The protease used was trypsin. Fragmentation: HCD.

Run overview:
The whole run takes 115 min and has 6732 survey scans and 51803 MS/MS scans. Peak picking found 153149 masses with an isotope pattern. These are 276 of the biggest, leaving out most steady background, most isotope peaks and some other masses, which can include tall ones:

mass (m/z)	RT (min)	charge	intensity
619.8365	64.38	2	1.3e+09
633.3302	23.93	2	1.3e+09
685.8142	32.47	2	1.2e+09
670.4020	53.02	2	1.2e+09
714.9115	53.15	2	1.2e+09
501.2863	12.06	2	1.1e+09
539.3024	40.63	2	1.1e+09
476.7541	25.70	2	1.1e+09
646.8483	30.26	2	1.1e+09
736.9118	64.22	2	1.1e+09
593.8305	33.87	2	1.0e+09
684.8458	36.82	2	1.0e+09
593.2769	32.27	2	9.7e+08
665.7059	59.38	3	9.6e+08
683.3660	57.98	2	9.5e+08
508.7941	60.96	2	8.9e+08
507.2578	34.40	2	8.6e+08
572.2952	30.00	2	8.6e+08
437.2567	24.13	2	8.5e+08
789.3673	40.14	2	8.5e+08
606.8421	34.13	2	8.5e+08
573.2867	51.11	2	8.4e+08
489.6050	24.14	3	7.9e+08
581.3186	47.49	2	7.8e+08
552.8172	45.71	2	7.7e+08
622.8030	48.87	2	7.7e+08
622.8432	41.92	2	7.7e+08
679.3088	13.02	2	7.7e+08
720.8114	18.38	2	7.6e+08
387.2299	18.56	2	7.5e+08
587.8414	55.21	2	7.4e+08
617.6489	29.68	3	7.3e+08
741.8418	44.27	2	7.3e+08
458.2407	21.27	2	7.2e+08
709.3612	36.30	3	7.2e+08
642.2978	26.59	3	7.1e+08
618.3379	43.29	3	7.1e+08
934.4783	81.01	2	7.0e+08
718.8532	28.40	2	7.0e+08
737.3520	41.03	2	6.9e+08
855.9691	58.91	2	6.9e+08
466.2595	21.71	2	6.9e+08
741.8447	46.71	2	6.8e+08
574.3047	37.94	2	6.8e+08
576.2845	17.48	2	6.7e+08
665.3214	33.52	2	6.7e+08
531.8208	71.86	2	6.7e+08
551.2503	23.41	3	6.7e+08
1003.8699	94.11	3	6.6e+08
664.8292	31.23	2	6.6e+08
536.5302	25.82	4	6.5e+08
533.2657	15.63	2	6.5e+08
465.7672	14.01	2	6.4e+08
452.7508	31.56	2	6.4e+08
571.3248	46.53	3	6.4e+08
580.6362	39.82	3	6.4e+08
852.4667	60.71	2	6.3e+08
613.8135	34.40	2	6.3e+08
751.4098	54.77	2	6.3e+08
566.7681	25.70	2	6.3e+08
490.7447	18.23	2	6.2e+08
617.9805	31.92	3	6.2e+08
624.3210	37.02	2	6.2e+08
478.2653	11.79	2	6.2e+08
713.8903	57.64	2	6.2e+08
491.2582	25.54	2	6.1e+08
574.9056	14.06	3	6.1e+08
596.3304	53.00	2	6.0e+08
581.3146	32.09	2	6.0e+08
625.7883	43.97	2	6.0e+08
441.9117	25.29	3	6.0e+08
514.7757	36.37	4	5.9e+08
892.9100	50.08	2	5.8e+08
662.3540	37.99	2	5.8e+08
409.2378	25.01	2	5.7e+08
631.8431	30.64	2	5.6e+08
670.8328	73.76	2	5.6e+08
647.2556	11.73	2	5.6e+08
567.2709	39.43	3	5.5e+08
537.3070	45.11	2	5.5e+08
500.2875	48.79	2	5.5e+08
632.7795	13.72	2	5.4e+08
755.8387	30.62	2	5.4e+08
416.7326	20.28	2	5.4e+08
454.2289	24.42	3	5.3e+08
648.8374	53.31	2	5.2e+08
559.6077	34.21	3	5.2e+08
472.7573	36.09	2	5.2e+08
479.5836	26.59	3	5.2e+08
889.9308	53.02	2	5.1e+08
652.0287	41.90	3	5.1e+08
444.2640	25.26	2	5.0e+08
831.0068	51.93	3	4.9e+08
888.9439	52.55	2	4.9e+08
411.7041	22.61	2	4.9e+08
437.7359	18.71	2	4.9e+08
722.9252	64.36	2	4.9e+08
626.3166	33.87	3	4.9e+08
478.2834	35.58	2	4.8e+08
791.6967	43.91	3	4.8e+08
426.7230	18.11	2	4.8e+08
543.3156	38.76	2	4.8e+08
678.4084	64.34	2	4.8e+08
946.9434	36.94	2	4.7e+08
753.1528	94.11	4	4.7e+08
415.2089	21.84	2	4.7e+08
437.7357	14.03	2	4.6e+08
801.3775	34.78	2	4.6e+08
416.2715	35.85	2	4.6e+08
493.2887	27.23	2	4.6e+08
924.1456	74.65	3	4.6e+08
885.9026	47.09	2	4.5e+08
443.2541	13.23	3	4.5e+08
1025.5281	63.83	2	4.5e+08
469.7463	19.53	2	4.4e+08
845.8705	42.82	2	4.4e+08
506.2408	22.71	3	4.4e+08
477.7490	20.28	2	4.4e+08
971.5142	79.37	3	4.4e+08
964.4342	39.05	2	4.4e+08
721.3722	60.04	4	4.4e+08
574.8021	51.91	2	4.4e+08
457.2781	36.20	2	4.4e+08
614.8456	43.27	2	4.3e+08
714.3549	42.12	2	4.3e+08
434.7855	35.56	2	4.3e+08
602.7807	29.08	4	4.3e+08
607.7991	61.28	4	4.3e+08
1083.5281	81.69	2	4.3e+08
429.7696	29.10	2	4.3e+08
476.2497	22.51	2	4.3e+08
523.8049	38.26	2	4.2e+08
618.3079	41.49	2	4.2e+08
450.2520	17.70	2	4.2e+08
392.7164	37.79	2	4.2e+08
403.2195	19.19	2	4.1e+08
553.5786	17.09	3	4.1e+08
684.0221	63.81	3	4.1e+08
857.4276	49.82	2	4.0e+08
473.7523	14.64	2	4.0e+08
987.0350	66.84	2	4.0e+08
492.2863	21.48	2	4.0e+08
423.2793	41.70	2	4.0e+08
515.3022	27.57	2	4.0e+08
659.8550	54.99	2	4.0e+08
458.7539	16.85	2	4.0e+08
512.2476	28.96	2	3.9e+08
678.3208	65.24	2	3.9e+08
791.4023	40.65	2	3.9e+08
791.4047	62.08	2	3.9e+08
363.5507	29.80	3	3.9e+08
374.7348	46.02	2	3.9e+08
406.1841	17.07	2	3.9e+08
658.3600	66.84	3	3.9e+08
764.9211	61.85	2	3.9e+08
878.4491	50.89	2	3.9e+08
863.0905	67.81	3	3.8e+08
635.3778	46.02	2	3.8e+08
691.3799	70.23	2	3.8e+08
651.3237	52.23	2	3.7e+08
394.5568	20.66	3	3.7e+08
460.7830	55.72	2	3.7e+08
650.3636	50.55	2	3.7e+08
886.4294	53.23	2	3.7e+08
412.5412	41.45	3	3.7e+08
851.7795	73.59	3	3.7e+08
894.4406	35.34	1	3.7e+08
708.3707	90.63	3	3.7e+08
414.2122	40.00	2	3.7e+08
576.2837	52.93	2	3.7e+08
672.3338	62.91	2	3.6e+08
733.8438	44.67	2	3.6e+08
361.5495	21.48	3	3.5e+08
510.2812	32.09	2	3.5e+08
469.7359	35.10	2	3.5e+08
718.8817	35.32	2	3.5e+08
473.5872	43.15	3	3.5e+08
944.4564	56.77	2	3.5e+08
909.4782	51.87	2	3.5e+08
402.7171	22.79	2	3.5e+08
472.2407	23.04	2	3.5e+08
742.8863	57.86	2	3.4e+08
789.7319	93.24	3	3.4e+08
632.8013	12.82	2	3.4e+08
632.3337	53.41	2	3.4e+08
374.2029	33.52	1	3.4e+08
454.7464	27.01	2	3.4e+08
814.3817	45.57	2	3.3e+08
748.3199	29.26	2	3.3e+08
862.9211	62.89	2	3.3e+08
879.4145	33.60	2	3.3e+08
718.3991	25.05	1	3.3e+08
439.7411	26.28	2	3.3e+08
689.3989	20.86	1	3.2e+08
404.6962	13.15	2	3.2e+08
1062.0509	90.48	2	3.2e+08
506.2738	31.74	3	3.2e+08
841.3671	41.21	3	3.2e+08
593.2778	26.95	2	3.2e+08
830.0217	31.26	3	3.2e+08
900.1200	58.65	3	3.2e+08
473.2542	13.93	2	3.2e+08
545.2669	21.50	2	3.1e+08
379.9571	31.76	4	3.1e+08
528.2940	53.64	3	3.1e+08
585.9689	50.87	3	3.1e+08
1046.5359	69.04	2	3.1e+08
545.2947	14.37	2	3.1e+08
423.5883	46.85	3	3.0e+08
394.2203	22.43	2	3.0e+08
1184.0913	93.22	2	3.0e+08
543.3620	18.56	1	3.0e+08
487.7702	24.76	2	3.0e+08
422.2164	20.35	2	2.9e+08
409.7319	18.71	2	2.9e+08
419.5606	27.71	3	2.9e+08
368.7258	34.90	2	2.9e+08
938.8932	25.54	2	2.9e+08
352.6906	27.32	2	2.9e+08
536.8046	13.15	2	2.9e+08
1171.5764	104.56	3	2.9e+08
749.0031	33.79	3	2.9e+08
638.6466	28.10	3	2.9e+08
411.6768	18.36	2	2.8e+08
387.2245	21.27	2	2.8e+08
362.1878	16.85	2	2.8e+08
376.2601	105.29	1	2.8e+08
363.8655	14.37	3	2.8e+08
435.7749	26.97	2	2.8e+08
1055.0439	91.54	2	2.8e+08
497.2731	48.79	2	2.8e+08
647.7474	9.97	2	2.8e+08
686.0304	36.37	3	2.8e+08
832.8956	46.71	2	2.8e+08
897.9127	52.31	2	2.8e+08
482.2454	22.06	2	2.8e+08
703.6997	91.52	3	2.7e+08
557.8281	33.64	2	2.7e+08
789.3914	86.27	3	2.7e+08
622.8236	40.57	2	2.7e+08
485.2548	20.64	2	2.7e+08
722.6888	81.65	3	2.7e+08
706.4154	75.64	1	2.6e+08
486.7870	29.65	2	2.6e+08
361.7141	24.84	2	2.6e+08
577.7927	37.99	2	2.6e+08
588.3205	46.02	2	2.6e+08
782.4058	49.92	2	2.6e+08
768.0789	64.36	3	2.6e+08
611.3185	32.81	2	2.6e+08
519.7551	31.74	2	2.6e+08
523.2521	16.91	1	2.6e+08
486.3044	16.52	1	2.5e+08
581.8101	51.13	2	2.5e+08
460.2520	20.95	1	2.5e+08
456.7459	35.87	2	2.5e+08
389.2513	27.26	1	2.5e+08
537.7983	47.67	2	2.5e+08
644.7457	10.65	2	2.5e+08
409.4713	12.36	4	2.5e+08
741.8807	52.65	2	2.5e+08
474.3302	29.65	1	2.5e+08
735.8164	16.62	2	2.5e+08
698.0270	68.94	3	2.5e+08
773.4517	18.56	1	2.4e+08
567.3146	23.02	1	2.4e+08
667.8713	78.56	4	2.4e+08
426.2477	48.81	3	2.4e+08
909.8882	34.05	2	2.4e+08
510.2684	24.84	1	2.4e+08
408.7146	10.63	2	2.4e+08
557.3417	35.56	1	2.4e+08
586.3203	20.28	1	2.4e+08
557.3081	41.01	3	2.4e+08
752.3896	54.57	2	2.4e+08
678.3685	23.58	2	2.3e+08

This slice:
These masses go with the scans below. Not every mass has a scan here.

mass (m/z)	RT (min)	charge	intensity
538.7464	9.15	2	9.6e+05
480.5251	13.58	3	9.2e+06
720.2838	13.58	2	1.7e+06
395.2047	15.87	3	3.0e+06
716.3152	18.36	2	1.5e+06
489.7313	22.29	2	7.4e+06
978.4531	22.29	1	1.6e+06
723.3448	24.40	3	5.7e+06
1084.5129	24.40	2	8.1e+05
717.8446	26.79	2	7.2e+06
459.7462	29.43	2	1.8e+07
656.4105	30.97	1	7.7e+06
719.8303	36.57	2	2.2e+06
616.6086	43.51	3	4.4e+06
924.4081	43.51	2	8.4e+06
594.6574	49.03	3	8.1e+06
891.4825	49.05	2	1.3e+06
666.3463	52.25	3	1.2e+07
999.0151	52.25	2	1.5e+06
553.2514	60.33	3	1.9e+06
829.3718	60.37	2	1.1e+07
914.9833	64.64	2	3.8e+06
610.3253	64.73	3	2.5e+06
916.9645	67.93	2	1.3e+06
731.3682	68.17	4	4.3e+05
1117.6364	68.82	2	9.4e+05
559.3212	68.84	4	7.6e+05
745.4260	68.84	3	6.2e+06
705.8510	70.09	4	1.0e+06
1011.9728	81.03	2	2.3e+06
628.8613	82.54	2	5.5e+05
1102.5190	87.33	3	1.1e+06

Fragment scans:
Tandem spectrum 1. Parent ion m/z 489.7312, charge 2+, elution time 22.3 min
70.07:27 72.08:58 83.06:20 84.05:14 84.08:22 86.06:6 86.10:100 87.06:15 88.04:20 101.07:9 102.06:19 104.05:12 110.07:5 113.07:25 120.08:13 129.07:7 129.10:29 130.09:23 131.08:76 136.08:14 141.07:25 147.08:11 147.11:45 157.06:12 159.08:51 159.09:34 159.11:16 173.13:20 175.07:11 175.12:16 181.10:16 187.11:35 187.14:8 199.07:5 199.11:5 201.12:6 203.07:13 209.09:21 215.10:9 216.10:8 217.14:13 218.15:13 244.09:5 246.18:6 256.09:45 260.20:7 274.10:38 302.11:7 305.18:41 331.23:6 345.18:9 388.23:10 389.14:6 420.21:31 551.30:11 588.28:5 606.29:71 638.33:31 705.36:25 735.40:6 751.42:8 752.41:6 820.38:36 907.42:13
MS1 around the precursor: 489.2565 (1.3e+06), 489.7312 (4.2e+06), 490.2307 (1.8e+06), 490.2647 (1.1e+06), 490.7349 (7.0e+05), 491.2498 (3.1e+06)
Peptide: ASDVWDSAK
How sure: 99%
Peaks accounted for: 72.08 V immonium | 84.08 K-NH3 immonium | 88.04 D immonium | 129.10 y1-H2O | 130.09 y1-NH3 | 131.08 a2 | 141.07 b2-H2O | 147.11 y1 | 159.08 b2 | 159.09 W immonium | 175.07 int SD-CO | 187.11 int DV-CO | 201.12 y2-NH3 | 203.07 int SD | 215.10 int DV | 218.15 y2 | 256.09 b3-H2O | 274.10 b3 | 305.18 y3 | 420.21 y4 | 588.28 y5-H2O | 606.29 y5 | 705.36 y6 | 820.38 y7 | 907.42 y8

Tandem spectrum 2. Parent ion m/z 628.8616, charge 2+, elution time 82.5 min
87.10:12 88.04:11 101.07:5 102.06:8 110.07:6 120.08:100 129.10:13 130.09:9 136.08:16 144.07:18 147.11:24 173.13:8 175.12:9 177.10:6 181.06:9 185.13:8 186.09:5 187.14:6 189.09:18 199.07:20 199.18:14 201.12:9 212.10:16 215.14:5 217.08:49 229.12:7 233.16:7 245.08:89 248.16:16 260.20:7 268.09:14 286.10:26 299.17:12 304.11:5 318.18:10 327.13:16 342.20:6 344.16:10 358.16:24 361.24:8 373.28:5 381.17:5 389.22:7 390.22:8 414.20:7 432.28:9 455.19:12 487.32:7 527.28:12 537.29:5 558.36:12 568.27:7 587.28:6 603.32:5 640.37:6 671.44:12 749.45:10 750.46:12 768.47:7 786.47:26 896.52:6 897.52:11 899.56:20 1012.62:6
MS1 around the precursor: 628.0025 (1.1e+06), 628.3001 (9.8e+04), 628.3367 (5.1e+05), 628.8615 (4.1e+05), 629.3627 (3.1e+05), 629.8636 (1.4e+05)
Peptide: DELLDIANLLK
How sure: 99%
Peaks accounted for: 88.04 a1 | 102.06 E immonium | 129.10 y1-H2O | 130.09 y1-NH3 | 147.11 y1 | 217.08 a2 | 245.08 b2 | 260.20 y2 | 299.17 int IAN | 342.20 int LLD | 358.16 b3 | 373.28 y3 | 414.20 int DIAN | 487.32 y4 | 558.36 y5 | 671.44 y6 | 768.47 y7-H2O | 786.47 y7 | 899.56 y8

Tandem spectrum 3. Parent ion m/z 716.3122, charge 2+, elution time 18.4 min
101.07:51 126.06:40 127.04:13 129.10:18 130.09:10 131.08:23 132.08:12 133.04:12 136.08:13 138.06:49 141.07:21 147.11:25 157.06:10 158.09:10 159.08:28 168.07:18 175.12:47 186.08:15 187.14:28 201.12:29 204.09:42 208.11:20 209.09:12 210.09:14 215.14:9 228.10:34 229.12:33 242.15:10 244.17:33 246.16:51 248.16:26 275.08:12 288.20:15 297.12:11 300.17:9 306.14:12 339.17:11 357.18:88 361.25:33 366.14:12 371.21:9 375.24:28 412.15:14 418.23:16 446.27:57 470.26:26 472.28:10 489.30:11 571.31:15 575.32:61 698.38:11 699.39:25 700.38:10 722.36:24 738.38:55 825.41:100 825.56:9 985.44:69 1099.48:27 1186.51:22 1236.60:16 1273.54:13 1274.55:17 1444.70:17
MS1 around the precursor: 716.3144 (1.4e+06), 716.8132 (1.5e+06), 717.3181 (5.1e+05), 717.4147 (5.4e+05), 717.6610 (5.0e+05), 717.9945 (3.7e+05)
Peptide: GTSSNC[+57.0215]SYEASIR
How sure: 99%
Peaks accounted for: 131.08 a2 | 133.04 C(cam) immonium | 136.08 Y immonium | 141.07 b2-H2O | 158.09 y1-NH3 | 159.08 b2 | 175.12 y1 | 228.10 b3-H2O | 288.20 y2 | 375.24 y3 | 446.27 y4 | 575.32 y5 | 738.38 y6 | 825.41 y7 | 985.44 y8 | 1099.48 y9 | 1186.51 y10 | 1273.54 y11 | 1274.55 y11 iso1

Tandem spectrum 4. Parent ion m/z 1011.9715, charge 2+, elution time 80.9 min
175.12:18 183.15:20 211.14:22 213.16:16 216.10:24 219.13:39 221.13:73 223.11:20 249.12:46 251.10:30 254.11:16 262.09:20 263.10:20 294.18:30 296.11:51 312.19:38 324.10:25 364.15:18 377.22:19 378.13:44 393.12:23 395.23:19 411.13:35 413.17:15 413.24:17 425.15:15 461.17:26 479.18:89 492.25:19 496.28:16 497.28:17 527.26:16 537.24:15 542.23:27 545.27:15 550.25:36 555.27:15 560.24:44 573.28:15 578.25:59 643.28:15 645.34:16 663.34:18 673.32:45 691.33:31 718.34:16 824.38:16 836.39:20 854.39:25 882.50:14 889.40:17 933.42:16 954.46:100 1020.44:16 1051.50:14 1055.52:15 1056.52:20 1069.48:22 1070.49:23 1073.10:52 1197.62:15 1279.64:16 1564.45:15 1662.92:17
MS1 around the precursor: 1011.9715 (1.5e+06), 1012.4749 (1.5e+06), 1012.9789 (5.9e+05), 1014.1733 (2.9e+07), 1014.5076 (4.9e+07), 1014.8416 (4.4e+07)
Peptide: TFDDVLYNTPLTTC[+57.0215]YSL
How sure: 99%
Peaks accounted for: 183.15 int PL-CO | 211.14 int PL | 213.16 int VL | 216.10 int NT | 219.13 y2 | 221.13 a2 | 223.11 int YS-CO | 249.12 b2 | 251.10 int YS | 262.09 int TC[+57.0215] | 263.10 int FD | 294.18 int TPL-H2O | 296.11 int C[+57.0215]Y-CO | 312.19 int TPL | 324.10 int C[+57.0215]Y | 364.15 b3 | 378.13 int FDD | 393.12 int C[+57.0215]YS-H2O | 411.13 int C[+57.0215]YS | 413.24 int TPLT | 425.15 int TC[+57.0215]Y | 461.17 b4-H2O | 479.18 b4 | 542.23 y4 | 550.25 a5 | 560.24 b5-H2O | 573.28 int PLTTC[+57.0215] | 578.25 b5 | 643.28 y5 | 663.34 a6 | 673.32 b6-H2O | 691.33 b6 | 836.39 b7-H2O | 854.39 b7 | 954.46 y8 | 1055.52 y9 | 1056.52 y9 iso1 | 1069.48 b9 | 1070.49 b9 iso1 | 1279.64 b11

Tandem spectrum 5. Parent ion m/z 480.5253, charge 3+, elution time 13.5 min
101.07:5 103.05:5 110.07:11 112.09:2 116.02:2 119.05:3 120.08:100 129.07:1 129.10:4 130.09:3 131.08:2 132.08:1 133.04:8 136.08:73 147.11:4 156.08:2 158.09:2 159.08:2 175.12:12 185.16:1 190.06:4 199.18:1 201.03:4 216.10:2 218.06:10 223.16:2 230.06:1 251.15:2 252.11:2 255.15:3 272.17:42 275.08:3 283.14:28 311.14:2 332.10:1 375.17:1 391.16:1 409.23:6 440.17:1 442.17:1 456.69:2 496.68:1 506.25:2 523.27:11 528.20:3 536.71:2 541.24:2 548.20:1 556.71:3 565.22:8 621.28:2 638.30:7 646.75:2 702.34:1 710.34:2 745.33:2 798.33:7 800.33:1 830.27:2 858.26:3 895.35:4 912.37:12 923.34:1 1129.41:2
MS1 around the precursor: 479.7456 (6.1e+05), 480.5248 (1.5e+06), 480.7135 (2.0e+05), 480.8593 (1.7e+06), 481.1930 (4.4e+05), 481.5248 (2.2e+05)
Peptide: FYGC[+57.0215]NC[+57.0215]DNHPR
How sure: 99%
Peaks accounted for: 110.07 H immonium | 112.09 R-NH3 immonium | 120.08 F immonium | 133.04 C(cam) immonium | 136.08 Y immonium | 158.09 y1-NH3 | 175.12 y1 | 190.06 int GC[+57.0215]-CO | 218.06 int GC[+57.0215] | 252.11 int NH | 255.15 y2-NH3 | 272.17 y2 | 275.08 int C[+57.0215]N | 283.14 a2 | 311.14 b2 | 332.10 int GC[+57.0215]N | 391.16 y6-NH3++ | 409.23 y3 | 456.69 y7++ | 506.25 y4-NH3 | 523.27 y4 | 536.71 y8++ | 556.71 y9-NH3++ | 565.22 y9++ | 621.28 y5-NH3 | 638.30 y5 | 646.75 y10++ | 798.33 y6 | 895.35 y7-NH3 | 912.37 y7

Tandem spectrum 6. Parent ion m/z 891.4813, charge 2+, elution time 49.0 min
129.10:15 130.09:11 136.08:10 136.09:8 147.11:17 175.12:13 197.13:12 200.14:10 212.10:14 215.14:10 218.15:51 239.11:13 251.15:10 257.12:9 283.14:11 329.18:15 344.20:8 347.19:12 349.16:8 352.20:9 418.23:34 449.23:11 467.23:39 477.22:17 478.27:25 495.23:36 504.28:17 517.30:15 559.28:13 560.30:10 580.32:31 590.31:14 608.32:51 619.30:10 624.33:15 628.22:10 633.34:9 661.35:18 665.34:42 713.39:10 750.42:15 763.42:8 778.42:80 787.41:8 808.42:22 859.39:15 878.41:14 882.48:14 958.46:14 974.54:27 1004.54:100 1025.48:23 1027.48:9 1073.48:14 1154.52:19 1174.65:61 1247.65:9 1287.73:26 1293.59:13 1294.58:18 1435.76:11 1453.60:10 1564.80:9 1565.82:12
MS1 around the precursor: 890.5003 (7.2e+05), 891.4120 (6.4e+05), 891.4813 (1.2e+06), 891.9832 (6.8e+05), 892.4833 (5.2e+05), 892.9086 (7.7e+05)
Peptide: AGQTHLGLPVFGSVAEAK
How sure: 99%
Peaks accounted for: 129.10 y1-H2O | 130.09 y1-NH3 | 147.11 y1 | 197.13 int PV | 200.14 y2-H2O | 218.15 y2 | 239.11 b3-H2O | 251.15 int HL | 257.12 b3 | 329.18 y3-H2O | 344.20 int PVF | 347.19 y3 | 352.20 int THL | 418.23 y4 | 467.23 a5 | 477.22 b5-H2O | 495.23 b5 | 517.30 y5 | 590.31 b6-H2O | 608.32 b6 | 624.33 b13-H2O++ | 633.34 b13++ | 661.35 y7 | 665.34 b7 | 750.42 a8 | 763.42 y15++ | 778.42 b8 | 808.42 y8 | 882.48 prec-H2O++ | 974.54 b10 | 1004.54 y10 | 1174.65 y12 | 1247.65 b13-H2O | 1287.73 y13 | 1435.76 b15 | 1564.80 b16 | 1565.82 b16 iso1

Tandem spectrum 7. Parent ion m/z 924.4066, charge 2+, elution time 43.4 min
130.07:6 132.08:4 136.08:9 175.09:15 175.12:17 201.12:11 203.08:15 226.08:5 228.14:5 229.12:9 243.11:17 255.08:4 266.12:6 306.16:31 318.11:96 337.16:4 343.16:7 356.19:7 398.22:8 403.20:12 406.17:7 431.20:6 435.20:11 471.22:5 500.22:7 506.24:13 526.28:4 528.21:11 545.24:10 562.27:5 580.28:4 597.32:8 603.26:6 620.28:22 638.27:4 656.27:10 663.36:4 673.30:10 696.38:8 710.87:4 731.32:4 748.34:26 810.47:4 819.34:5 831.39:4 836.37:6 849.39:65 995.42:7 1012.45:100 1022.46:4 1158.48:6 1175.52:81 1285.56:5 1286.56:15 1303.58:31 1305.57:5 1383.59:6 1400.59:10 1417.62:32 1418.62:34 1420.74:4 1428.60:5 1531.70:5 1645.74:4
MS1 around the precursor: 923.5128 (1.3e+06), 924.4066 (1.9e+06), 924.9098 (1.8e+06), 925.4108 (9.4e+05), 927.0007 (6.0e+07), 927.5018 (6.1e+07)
Peptide: MADLNQYYTQNAEMR
How sure: 99%
Peaks accounted for: 136.08 Y immonium | 175.09 a2 | 175.12 y1 | 201.12 int DL-CO | 203.08 b2 | 228.14 int LN | 229.12 int DL | 243.11 int NQ | 306.16 y2 | 318.11 b3 | 343.16 int DLN | 356.19 int LNQ | 403.20 a4 | 406.17 int NQY | 431.20 b4 | 435.20 y3 | 471.22 int DLNQ | 506.24 y4 | 528.21 b5-NH3 | 545.24 b5 | 603.26 y5-NH3 | 620.28 y5 | 656.27 b6-NH3 | 673.30 b6 | 731.32 y6-NH3 | 748.34 y6 | 819.34 b7-NH3 | 831.39 y7-H2O | 836.37 b7 | 849.39 y7 | 995.42 y8-NH3 | 1012.45 y8 | 1158.48 y9-NH3 | 1175.52 y9 | 1285.56 y10-H2O | 1286.56 y10-NH3 | 1303.58 y10 | 1400.59 y11-NH3 | 1417.62 y11 | 1418.62 y11 iso1 | 1645.74 y13

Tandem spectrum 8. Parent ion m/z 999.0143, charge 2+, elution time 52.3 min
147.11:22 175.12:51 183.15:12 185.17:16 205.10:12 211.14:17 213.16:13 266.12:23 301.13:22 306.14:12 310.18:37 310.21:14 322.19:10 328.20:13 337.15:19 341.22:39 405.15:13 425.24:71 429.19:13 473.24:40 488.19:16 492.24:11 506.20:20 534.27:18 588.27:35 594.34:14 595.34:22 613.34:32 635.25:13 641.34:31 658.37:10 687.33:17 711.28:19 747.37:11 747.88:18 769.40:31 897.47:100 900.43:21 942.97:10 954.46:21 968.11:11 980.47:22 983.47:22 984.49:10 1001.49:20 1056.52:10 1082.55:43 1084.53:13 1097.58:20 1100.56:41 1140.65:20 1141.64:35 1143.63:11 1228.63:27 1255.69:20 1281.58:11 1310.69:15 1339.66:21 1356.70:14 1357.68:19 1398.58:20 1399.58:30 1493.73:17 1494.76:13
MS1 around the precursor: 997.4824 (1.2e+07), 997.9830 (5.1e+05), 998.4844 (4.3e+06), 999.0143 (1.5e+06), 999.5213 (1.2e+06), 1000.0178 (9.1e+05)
Peptide: LVQYHQMTVPLVDYYK
How sure: 99%
Peaks accounted for: 147.11 y1 | 183.15 int PL-CO | 185.17 a2 | 211.14 int PL | 213.16 b2 | 266.12 int HQ | 301.13 int YH | 310.18 y2 | 310.21 int VPL | 341.22 b3 | 425.24 int PLVD | 429.19 int QYH | 473.24 y3 | 492.24 b8-H2O++ | 588.27 y4 | 613.34 a5 | 641.34 b5 | 687.33 y5 | 747.37 y12++ | 747.88 y12++ iso1 | 769.40 b6 | 897.47 y7 | 900.43 b7 | 983.47 b8-H2O | 1001.49 b8 | 1082.55 b9-H2O | 1097.58 y9 | 1100.56 b9 | 1228.63 y10 | 1310.69 b11 | 1339.66 y11-NH3 | 1356.70 y11 | 1493.73 y12

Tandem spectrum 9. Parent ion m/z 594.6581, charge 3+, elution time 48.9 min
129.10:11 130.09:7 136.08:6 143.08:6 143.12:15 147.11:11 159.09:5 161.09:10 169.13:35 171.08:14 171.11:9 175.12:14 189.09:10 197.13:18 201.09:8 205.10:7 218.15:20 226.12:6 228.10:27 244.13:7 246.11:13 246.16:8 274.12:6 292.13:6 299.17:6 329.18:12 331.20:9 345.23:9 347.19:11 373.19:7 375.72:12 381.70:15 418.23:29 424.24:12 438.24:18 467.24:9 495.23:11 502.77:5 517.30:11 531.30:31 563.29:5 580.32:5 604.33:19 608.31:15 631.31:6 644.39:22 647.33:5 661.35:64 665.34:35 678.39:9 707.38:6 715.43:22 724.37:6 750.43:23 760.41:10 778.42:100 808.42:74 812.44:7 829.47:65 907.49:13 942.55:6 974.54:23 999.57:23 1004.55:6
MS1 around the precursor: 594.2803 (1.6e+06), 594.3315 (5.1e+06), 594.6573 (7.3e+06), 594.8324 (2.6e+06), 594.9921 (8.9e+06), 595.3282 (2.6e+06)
The same neutral mass as scan 6, at another charge and at about the same time. Recurring here: that scan's y1, y2, y3, y4, y5, y7, y8 and y10.
Peptide: AGQTHLGLPVFGSVAEAK
How sure: 99%
Peaks accounted for: 129.10 y1-H2O | 130.09 y1-NH3 | 143.12 int LG-CO | 147.11 y1 | 169.13 int PV-CO | 171.11 int LG | 197.13 int PV | 201.09 int AE | 205.10 int FG | 218.15 y2 | 226.12 int GSV-H2O | 244.13 int GSV | 274.12 int FGS-H2O | 292.13 int FGS | 329.18 y3-H2O | 347.19 y3 | 418.23 y4 | 438.24 b9++ | 467.24 a5 | 495.23 b5 | 502.77 y10++ | 517.30 y5 | 580.32 a6 | 604.33 y6 | 608.31 b6 | 647.33 b7-H2O | 661.35 y7 | 665.34 b7 | 750.43 a8 | 760.41 b8-H2O | 778.42 b8 | 808.42 y8 | 907.49 y9 | 974.54 b10 | 1004.55 y10

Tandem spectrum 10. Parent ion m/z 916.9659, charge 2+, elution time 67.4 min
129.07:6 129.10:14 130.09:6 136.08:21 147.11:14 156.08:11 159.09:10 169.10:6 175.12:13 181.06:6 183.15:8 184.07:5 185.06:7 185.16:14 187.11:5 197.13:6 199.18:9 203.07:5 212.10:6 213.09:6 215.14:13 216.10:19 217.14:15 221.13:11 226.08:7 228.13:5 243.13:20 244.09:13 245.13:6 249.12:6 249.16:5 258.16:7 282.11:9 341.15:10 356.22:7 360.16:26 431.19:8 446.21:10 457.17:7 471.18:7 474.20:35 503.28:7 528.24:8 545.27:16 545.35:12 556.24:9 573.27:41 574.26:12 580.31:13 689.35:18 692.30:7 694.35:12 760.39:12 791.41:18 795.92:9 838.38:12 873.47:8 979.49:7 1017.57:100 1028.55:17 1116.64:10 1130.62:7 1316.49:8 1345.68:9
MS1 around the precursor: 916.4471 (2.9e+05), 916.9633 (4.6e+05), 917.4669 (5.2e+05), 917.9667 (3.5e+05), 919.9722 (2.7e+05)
Peptide: NEPFDNVPLLNGQFTK
How sure: 90%
Peaks accounted for: 129.10 y1-H2O | 130.09 y1-NH3 | 147.11 y1 | 216.10 a2 | 226.08 b2-H2O | 244.09 b2 | 341.15 b3 | 360.16 int PFD | 471.18 b4-NH3 | 474.20 int PFDN | 573.27 int PFDNV | 580.31 y5 | 694.35 y6 | 1017.57 y9 | 1116.64 y10

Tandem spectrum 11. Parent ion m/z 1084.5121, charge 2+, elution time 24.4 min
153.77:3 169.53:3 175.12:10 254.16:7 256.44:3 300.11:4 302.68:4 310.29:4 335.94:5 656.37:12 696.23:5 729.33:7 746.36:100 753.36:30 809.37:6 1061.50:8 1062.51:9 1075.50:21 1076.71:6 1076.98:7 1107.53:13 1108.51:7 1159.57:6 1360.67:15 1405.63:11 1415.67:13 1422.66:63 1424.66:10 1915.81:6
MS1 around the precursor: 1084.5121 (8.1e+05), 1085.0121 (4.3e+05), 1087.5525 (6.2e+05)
Peptide: RPAAAGNDAAPDVTDPSQMQR
How sure: 90%
Peaks accounted for: 175.12 y1 | 254.16 b2 | 729.33 y6-NH3 | 746.36 y6 | 753.36 b8 | 1061.50 y9 | 1062.51 y9 iso1 | 1075.50 prec-H2O++ | 1107.53 b12 | 1405.63 b15-NH3 | 1415.67 y13 | 1422.66 b15

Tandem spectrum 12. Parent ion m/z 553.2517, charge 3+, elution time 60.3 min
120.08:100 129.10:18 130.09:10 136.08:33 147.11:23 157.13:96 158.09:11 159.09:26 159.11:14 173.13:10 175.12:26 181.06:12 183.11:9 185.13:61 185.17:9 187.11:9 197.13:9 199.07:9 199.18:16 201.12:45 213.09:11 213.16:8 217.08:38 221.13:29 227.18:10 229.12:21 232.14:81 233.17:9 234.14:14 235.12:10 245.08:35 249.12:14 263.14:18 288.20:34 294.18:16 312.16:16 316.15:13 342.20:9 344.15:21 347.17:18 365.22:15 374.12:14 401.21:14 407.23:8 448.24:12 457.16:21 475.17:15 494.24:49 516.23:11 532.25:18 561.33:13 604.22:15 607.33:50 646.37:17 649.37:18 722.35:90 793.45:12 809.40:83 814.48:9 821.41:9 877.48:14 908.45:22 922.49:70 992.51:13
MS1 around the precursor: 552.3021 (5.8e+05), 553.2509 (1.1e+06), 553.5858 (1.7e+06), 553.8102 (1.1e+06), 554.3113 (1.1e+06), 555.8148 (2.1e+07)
Peptide: DEETFQSVDLFDGR
How sure: 99%
Peaks accounted for: 120.08 F immonium | 158.09 y1-NH3 | 175.12 y1 | 217.08 a2 | 232.14 y2 | 245.08 b2 | 347.17 y3 | 374.12 b3 | 457.16 b4-H2O | 475.17 b4 | 494.24 y4 | 604.22 b5-H2O | 722.35 y6 | 821.41 y7 | 908.45 y8

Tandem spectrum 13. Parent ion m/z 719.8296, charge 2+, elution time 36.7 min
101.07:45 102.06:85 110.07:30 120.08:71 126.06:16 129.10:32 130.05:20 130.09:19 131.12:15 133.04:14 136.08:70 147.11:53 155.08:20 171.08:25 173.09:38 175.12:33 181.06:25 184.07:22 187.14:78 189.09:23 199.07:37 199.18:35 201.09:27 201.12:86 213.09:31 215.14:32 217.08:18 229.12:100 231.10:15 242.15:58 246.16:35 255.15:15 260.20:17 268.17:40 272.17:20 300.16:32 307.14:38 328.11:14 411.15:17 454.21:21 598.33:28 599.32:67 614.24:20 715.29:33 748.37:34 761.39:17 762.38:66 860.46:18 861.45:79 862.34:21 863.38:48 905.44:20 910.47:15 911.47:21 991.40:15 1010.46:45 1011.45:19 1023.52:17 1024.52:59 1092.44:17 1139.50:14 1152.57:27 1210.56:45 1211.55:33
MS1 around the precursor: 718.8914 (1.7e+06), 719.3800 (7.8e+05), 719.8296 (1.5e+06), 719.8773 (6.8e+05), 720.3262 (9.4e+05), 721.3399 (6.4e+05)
Peptide: VEAEFDGENGMIK
How sure: 99%
Peaks accounted for: 102.06 E immonium | 120.08 F immonium | 129.10 y1-H2O | 130.09 y1-NH3 | 147.11 y1 | 201.12 a2 | 229.12 b2 | 260.20 y2 | 300.16 b3 | 748.37 y7 | 863.38 y8 | 991.40 b9 | 1010.46 y9 | 1139.50 y10 | 1210.56 y11
Probable co-eluting peptide: ATIQYVYPQTPR, charge 2, m/z 718.88; its peaks: 173.09 b2 | 175.12 y1 | 272.17 y2 | 598.33 y5 | 761.39 y6 | 860.46 y7 | 1023.52 y8

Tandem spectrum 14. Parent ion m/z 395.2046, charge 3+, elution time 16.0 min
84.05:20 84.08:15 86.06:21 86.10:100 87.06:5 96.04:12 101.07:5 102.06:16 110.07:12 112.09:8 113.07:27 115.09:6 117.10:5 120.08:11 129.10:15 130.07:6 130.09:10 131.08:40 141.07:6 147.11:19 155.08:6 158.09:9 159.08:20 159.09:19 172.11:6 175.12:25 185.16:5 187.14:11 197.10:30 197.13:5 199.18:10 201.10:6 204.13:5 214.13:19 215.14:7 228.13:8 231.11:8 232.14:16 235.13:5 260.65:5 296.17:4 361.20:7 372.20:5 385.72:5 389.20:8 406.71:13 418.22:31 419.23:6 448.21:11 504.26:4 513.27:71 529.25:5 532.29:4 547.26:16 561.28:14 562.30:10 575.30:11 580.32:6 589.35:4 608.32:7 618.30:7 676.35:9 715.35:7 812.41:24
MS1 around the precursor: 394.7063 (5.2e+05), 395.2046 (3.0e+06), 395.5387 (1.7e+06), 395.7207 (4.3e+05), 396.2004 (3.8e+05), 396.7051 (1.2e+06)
Peptide: GTGRPPAEWGR
How sure: 99%
Peaks accounted for: 84.05 E-H2O immonium | 102.06 E immonium | 112.09 R-NH3 immonium | 131.08 a2 | 141.07 b2-H2O | 158.09 y1-NH3 | 159.08 b2 | 159.09 W immonium | 175.12 y1 | 201.10 y3-NH3++ | 214.13 y2-H2O | 232.14 y2 | 235.13 b5++ | 372.20 b4 | 389.20 prec-H2O+++ | 406.71 y7++ | 418.22 y3 | 504.26 y9-H2O++ | 513.27 y9++ | 529.25 y4-H2O | 547.26 y4 | 618.30 y5 | 715.35 y6 | 812.41 y7

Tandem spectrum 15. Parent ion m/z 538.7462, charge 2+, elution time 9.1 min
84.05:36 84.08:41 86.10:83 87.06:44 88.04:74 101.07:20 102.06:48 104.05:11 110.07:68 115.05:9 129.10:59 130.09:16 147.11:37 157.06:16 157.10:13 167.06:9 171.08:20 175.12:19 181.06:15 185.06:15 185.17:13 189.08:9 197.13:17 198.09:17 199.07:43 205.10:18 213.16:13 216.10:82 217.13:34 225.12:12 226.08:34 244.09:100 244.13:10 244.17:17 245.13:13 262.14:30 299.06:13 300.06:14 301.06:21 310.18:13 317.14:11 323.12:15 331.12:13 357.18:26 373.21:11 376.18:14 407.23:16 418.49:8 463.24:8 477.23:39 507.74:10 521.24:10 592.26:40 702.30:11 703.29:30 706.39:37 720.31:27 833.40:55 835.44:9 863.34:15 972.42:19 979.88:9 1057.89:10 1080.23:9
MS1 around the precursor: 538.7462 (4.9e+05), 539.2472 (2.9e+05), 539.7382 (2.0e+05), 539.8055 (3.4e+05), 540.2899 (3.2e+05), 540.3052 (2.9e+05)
Peptide: NELQDTNDK
How sure: 99%
Peaks accounted for: 84.05 E-H2O immonium | 84.08 K-NH3 immonium | 86.10 L/I immonium | 87.06 a1 | 88.04 D immonium | 101.07 Q immonium | 102.06 E immonium | 129.10 y1-H2O | 130.09 y1-NH3 | 147.11 y1 | 216.10 a2 | 226.08 b2-H2O | 244.09 b2 | 244.13 y2-H2O | 262.14 y2 | 331.12 int DTN | 357.18 b3 | 376.18 y3 | 477.23 y4 | 592.26 y5 | 702.30 y6-H2O | 703.29 y6-NH3 | 720.31 y6 | 833.40 y7

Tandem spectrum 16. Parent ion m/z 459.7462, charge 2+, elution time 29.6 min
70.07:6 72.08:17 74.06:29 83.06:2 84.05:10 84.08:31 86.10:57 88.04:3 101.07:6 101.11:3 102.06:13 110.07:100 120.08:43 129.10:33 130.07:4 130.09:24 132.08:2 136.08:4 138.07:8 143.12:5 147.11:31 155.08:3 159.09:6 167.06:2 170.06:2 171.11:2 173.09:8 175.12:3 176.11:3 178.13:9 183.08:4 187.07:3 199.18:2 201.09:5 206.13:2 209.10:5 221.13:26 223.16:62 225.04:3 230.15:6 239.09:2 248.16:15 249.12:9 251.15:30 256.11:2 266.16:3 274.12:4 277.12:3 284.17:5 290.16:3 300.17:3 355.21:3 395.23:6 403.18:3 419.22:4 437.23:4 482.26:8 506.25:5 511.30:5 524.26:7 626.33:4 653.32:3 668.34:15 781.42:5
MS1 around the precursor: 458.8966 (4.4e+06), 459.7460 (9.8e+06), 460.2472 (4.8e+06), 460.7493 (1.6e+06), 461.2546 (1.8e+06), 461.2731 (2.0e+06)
Peptide: HIWSFTK
How sure: 99%
Peaks accounted for: 74.06 T immonium | 84.08 K-NH3 immonium | 86.10 L/I immonium | 101.11 K immonium | 110.07 H immonium | 120.08 F immonium | 129.10 y1-H2O | 130.09 y1-NH3 | 147.11 y1 | 159.09 W immonium | 221.13 int FT-CO | 223.16 a2 | 230.15 y2-H2O | 248.16 y2 | 249.12 int FT | 251.15 b2 | 256.11 int WS-H2O | 274.12 int WS | 300.17 int IW | 395.23 y3 | 419.22 b3-H2O | 437.23 b3 | 482.26 y4 | 506.25 b4-H2O | 524.26 b4 | 653.32 b5-H2O | 668.34 y5 | 781.42 y6

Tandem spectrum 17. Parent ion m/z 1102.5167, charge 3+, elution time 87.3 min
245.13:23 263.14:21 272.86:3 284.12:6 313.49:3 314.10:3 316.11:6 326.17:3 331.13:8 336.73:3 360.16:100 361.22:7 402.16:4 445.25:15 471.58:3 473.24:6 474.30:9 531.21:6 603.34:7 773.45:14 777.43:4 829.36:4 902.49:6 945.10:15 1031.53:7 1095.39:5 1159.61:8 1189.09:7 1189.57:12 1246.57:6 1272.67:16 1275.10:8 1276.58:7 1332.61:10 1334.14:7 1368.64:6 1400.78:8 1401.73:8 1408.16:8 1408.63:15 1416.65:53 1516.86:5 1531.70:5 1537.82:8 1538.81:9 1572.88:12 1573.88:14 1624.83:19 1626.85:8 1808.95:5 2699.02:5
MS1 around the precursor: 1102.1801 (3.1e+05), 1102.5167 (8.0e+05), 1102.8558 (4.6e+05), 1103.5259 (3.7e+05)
Peptide: MIDIPADGDC[+57.0215]MYNAISHQLQEEGIEISVR with an M+1 precursor
How sure: 99%
Peaks accounted for: 245.13 b2 | 284.12 int PAD | 316.11 int EEG | 326.17 int DIP | 360.16 b3 | 361.22 y3 | 445.25 a4 | 473.24 b4 | 474.30 y4 | 603.34 y5 | 773.45 y7 | 902.49 y8 | 1031.53 y9 | 1159.61 y10 | 1246.57 y21++ | 1272.67 y11 | 1275.10 y22++ | 1332.61 y23++ | 1416.65 y25++ | 1624.83 y14 | 1808.95 y16

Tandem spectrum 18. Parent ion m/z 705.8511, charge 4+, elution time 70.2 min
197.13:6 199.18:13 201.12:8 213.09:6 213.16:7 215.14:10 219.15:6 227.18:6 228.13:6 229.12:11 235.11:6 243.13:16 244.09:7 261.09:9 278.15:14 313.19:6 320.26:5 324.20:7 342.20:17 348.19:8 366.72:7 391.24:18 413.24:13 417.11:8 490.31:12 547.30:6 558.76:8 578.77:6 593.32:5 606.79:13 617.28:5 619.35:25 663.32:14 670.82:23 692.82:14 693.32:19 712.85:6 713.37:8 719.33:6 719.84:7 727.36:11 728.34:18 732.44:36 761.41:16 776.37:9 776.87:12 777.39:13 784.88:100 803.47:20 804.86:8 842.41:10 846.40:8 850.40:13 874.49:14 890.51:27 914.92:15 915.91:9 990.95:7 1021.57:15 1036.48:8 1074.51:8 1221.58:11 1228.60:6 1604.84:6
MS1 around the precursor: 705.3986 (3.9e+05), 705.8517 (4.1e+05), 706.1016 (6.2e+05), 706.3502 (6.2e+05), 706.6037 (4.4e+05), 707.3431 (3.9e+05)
Peptide: IAYFTQHHVDQLDMETSAIEVLMK with an M+1 precursor
How sure: 99%
Peaks accounted for: 201.12 int LD-CO | 213.16 int VL | 215.14 int IE-CO | 229.12 int LD | 235.11 int AY | 243.13 int IE | 244.09 int DQ | 261.09 int ME | 278.15 y2 | 342.20 int IEV | 348.19 b3 | 366.72 y6++ | 391.24 y3 | 413.24 int AIEV | 490.31 y4 | 606.79 b10++ | 619.35 y5 | 670.82 b11++ | 727.36 b12++ | 732.44 y6 | 776.37 b13-NH3++ | 776.87 b13-NH3++ iso1 | 784.88 b13++ | 803.47 y7 | 850.40 b14++ | 890.51 y8 | 914.92 b15++

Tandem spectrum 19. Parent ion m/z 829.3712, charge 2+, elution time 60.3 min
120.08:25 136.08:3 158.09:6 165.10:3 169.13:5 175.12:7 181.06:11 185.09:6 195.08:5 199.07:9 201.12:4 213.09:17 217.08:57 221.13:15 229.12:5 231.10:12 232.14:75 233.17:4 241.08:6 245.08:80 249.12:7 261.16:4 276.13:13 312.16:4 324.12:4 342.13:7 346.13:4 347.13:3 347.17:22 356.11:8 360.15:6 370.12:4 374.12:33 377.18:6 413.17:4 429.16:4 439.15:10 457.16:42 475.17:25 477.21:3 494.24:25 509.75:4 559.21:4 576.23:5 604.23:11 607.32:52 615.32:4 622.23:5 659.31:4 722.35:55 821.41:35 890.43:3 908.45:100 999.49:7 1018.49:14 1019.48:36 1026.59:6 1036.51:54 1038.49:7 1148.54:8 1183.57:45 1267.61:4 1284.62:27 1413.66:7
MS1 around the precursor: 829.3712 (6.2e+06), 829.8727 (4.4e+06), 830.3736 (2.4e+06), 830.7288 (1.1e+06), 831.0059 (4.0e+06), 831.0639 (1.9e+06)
The same neutral mass as scan 12, in a different charge state and at about the same time. The peaks in common include that scan's b4, y1, y2, y3, y4, y6, y7 and y8.
Peptide: DEETFQSVDLFDGR
How sure: 99%
Peaks accounted for: 120.08 F immonium | 158.09 y1-NH3 | 175.12 y1 | 201.12 int DL-CO | 213.09 int ET-H2O | 217.08 a2 | 221.13 int TF-CO | 229.12 int DL | 231.10 int ET | 232.14 y2 | 233.17 int LF-CO | 245.08 b2 | 249.12 int TF | 261.16 int LF | 276.13 int FQ | 347.17 y3 | 356.11 b3-H2O | 374.12 b3 | 377.18 int TFQ | 457.16 b4-H2O | 475.17 b4 | 477.21 y4-NH3 | 494.24 y4 | 509.75 y9-H2O++ | 604.23 b5-H2O | 607.32 y5 | 622.23 b5 | 722.35 y6 | 821.41 y7 | 890.43 y8-H2O | 908.45 y8 | 1018.49 y9-H2O | 1019.48 y9-NH3 | 1036.51 y9 | 1183.57 y10 | 1267.61 y11-NH3 | 1284.62 y11 | 1413.66 y12

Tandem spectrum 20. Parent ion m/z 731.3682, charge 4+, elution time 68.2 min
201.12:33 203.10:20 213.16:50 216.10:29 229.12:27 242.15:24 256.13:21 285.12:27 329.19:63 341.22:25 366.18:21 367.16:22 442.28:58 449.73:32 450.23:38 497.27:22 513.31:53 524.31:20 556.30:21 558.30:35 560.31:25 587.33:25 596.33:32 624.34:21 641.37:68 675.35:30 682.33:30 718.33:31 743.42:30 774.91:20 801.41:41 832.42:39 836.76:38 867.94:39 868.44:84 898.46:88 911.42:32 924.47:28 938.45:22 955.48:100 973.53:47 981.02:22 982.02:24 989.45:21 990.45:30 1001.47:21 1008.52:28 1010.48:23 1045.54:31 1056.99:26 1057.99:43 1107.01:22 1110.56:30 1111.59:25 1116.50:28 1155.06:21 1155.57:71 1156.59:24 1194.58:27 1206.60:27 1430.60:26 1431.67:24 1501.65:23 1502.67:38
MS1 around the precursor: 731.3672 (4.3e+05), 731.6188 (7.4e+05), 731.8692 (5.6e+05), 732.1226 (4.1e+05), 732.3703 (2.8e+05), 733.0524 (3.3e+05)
Peptide: VIQSSVPVIVDFHAEWC[+57.0215]GPC[+57.0215]QALGPR
How sure: 99%
Peaks accounted for: 213.16 b2 | 242.15 int ALG | 329.19 y3 | 341.22 b3 | 442.28 y4 | 449.73 y8++ | 497.27 b5-H2O | 513.31 y5 | 524.31 int PVIVD | 596.33 b6-H2O | 624.34 y6-NH3 | 641.37 y6 | 801.41 y7 | 898.46 y8 | 938.45 y9-NH3 | 955.48 y9 | 1056.99 y18++ | 1155.06 y20++ | 1501.65 y13 | 1502.67 y13 iso1

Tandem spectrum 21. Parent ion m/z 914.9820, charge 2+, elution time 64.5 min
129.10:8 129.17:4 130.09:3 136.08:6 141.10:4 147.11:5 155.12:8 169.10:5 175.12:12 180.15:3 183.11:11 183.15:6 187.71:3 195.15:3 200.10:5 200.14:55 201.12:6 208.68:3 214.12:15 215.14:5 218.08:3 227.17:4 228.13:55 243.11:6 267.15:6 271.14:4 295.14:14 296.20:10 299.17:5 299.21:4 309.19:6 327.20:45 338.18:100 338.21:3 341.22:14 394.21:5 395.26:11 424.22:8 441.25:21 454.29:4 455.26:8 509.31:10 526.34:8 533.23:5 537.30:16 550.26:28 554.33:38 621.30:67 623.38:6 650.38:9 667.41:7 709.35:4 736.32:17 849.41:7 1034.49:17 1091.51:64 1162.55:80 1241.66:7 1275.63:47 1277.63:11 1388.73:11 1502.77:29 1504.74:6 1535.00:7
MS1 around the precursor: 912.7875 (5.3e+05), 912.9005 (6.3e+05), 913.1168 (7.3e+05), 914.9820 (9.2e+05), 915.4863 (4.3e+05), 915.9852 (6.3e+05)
Peptide: NLVNLIAGGQIDAPDYR
How sure: 99%
Peaks accounted for: 136.08 Y immonium | 141.10 int AP-CO | 169.10 int AP | 175.12 y1 | 200.14 a2 | 214.12 int VN | 227.17 int LI | 228.13 b2 | 243.11 int GGQ | 299.17 int GQI | 299.21 a3 | 309.19 b3-H2O | 327.20 b3 | 338.18 y2 | 341.22 int NLI | 424.22 b4-NH3 | 441.25 b4 | 526.34 a5 | 533.23 y4-NH3 | 537.30 b5-NH3 | 550.26 y4 | 554.33 b5 | 621.30 y5 | 650.38 b6-NH3 | 667.41 b6 | 736.32 y6 | 849.41 y7 | 1034.49 y9 | 1091.51 y10 | 1162.55 y11 | 1275.63 y12 | 1388.73 y13 | 1502.77 y14

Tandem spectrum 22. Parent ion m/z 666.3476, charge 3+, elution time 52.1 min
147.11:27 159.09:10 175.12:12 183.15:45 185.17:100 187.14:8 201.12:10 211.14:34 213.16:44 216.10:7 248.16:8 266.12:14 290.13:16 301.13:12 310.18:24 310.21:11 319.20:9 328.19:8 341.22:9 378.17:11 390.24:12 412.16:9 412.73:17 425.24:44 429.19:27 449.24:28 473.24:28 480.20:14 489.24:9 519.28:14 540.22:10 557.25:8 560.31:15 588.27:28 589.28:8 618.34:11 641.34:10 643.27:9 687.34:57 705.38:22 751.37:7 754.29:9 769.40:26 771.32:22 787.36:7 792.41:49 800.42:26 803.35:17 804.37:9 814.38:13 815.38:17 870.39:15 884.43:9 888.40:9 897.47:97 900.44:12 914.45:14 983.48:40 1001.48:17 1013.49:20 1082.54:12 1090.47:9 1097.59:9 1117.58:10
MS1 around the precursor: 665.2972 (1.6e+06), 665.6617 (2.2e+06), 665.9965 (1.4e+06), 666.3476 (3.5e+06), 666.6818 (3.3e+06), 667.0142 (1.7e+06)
The same neutral mass as scan 8, in a different charge state and at about the same time. The peaks in common include that scan's b8, y1, y2, y3, y4, y5, y7 and y9.
Peptide: LVQYHQMTVPLVDYYK
How sure: 99%
Peaks accounted for: 147.11 y1 | 183.15 int PL-CO | 185.17 a2 | 201.12 int TV | 211.14 int PL | 213.16 b2 | 266.12 int HQ | 301.13 int YH | 310.18 y2 | 310.21 int VPL | 328.19 int LVD | 341.22 b3 | 378.17 int VDY | 425.24 int PLVD | 429.19 int QYH | 449.24 y7++ | 473.24 y3 | 557.25 int QYHQ | 588.27 y4 | 641.34 b5 | 687.34 y5 | 705.38 b12++ | 751.37 int PLVDYY | 769.40 b6 | 800.42 y6 | 884.43 y14-NH3++ | 897.47 y7 | 900.44 b7 | 983.48 b8-H2O | 1001.48 b8 | 1082.54 b9-H2O | 1097.59 y9

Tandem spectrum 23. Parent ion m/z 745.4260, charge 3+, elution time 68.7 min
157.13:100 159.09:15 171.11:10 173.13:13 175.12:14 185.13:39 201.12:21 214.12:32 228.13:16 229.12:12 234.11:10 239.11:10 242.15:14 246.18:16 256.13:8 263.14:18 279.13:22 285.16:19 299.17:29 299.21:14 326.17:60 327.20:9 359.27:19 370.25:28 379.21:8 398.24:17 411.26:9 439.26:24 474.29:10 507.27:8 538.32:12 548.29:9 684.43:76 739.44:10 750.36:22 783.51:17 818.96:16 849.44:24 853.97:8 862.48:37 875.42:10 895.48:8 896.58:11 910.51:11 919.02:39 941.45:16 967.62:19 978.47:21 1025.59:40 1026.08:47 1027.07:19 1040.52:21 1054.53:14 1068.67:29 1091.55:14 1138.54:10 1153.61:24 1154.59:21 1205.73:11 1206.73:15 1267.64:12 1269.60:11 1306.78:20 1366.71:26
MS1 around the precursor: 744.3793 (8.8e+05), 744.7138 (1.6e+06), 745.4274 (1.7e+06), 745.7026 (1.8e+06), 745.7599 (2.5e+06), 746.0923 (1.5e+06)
Peptide: ALGGVLSC[+57.0215]GITHTAIVPLDLVK
How sure: 99%
Peaks accounted for: 157.13 a2 | 171.11 int LG | 173.13 int LS-CO | 185.13 b2 | 201.12 int LS | 214.12 int GGV | 228.13 int LGG | 229.12 int LD | 239.11 int TH | 242.15 b3 | 246.18 y2 | 299.17 b4 | 326.17 int PLD | 327.20 int LGGV | 359.27 y3 | 370.25 a5 | 398.24 b5 | 439.26 int PLDL | 474.29 y4 | 538.32 int PLDLV | 684.43 y6 | 783.51 y7 | 818.96 y15++ | 853.97 y16-NH3++ | 862.48 y16++ | 896.58 y8 | 910.51 y17-NH3++ | 919.02 y17++ | 967.62 y9 | 1068.67 y10 | 1205.73 y11 | 1206.73 y11 iso1 | 1267.64 b13 | 1306.78 y12

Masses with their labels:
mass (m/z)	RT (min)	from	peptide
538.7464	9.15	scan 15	NELQDTNDK
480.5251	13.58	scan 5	FYGC[+57.0215]NC[+57.0215]DNHPR
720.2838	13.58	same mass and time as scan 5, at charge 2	FYGC[+57.0215]NC[+57.0215]DNHPR
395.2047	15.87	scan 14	GTGRPPAEWGR
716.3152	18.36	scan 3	GTSSNC[+57.0215]SYEASIR
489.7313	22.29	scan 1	ASDVWDSAK
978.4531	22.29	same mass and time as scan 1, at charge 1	ASDVWDSAK
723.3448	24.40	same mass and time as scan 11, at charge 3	RPAAAGNDAAPDVTDPSQMQR
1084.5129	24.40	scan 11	RPAAAGNDAAPDVTDPSQMQR
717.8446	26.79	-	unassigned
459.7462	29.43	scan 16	HIWSFTK
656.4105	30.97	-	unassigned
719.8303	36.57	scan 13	VEAEFDGENGMIK
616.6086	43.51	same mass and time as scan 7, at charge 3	MADLNQYYTQNAEMR
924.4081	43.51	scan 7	MADLNQYYTQNAEMR
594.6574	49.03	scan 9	AGQTHLGLPVFGSVAEAK
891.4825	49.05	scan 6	AGQTHLGLPVFGSVAEAK
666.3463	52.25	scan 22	LVQYHQMTVPLVDYYK
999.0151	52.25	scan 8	LVQYHQMTVPLVDYYK
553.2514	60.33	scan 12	DEETFQSVDLFDGR
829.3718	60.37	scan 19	DEETFQSVDLFDGR
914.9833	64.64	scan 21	NLVNLIAGGQIDAPDYR
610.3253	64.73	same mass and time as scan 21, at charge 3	NLVNLIAGGQIDAPDYR
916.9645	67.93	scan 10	NEPFDNVPLLNGQFTK
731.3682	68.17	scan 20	VIQSSVPVIVDFHAEWC[+57.0215]GPC[+57.0215]QALGPR
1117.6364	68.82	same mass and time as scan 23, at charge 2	ALGGVLSC[+57.0215]GITHTAIVPLDLVK
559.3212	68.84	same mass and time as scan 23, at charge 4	ALGGVLSC[+57.0215]GITHTAIVPLDLVK
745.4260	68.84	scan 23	ALGGVLSC[+57.0215]GITHTAIVPLDLVK
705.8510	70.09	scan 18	IAYFTQHHVDQLDMETSAIEVLMK with an M+1 precursor
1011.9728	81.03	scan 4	TFDDVLYNTPLTTC[+57.0215]YSL
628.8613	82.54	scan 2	DELLDIANLLK
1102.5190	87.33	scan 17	MIDIPADGDC[+57.0215]MYNAISHQLQEEGIEISVR with an M+1 precursor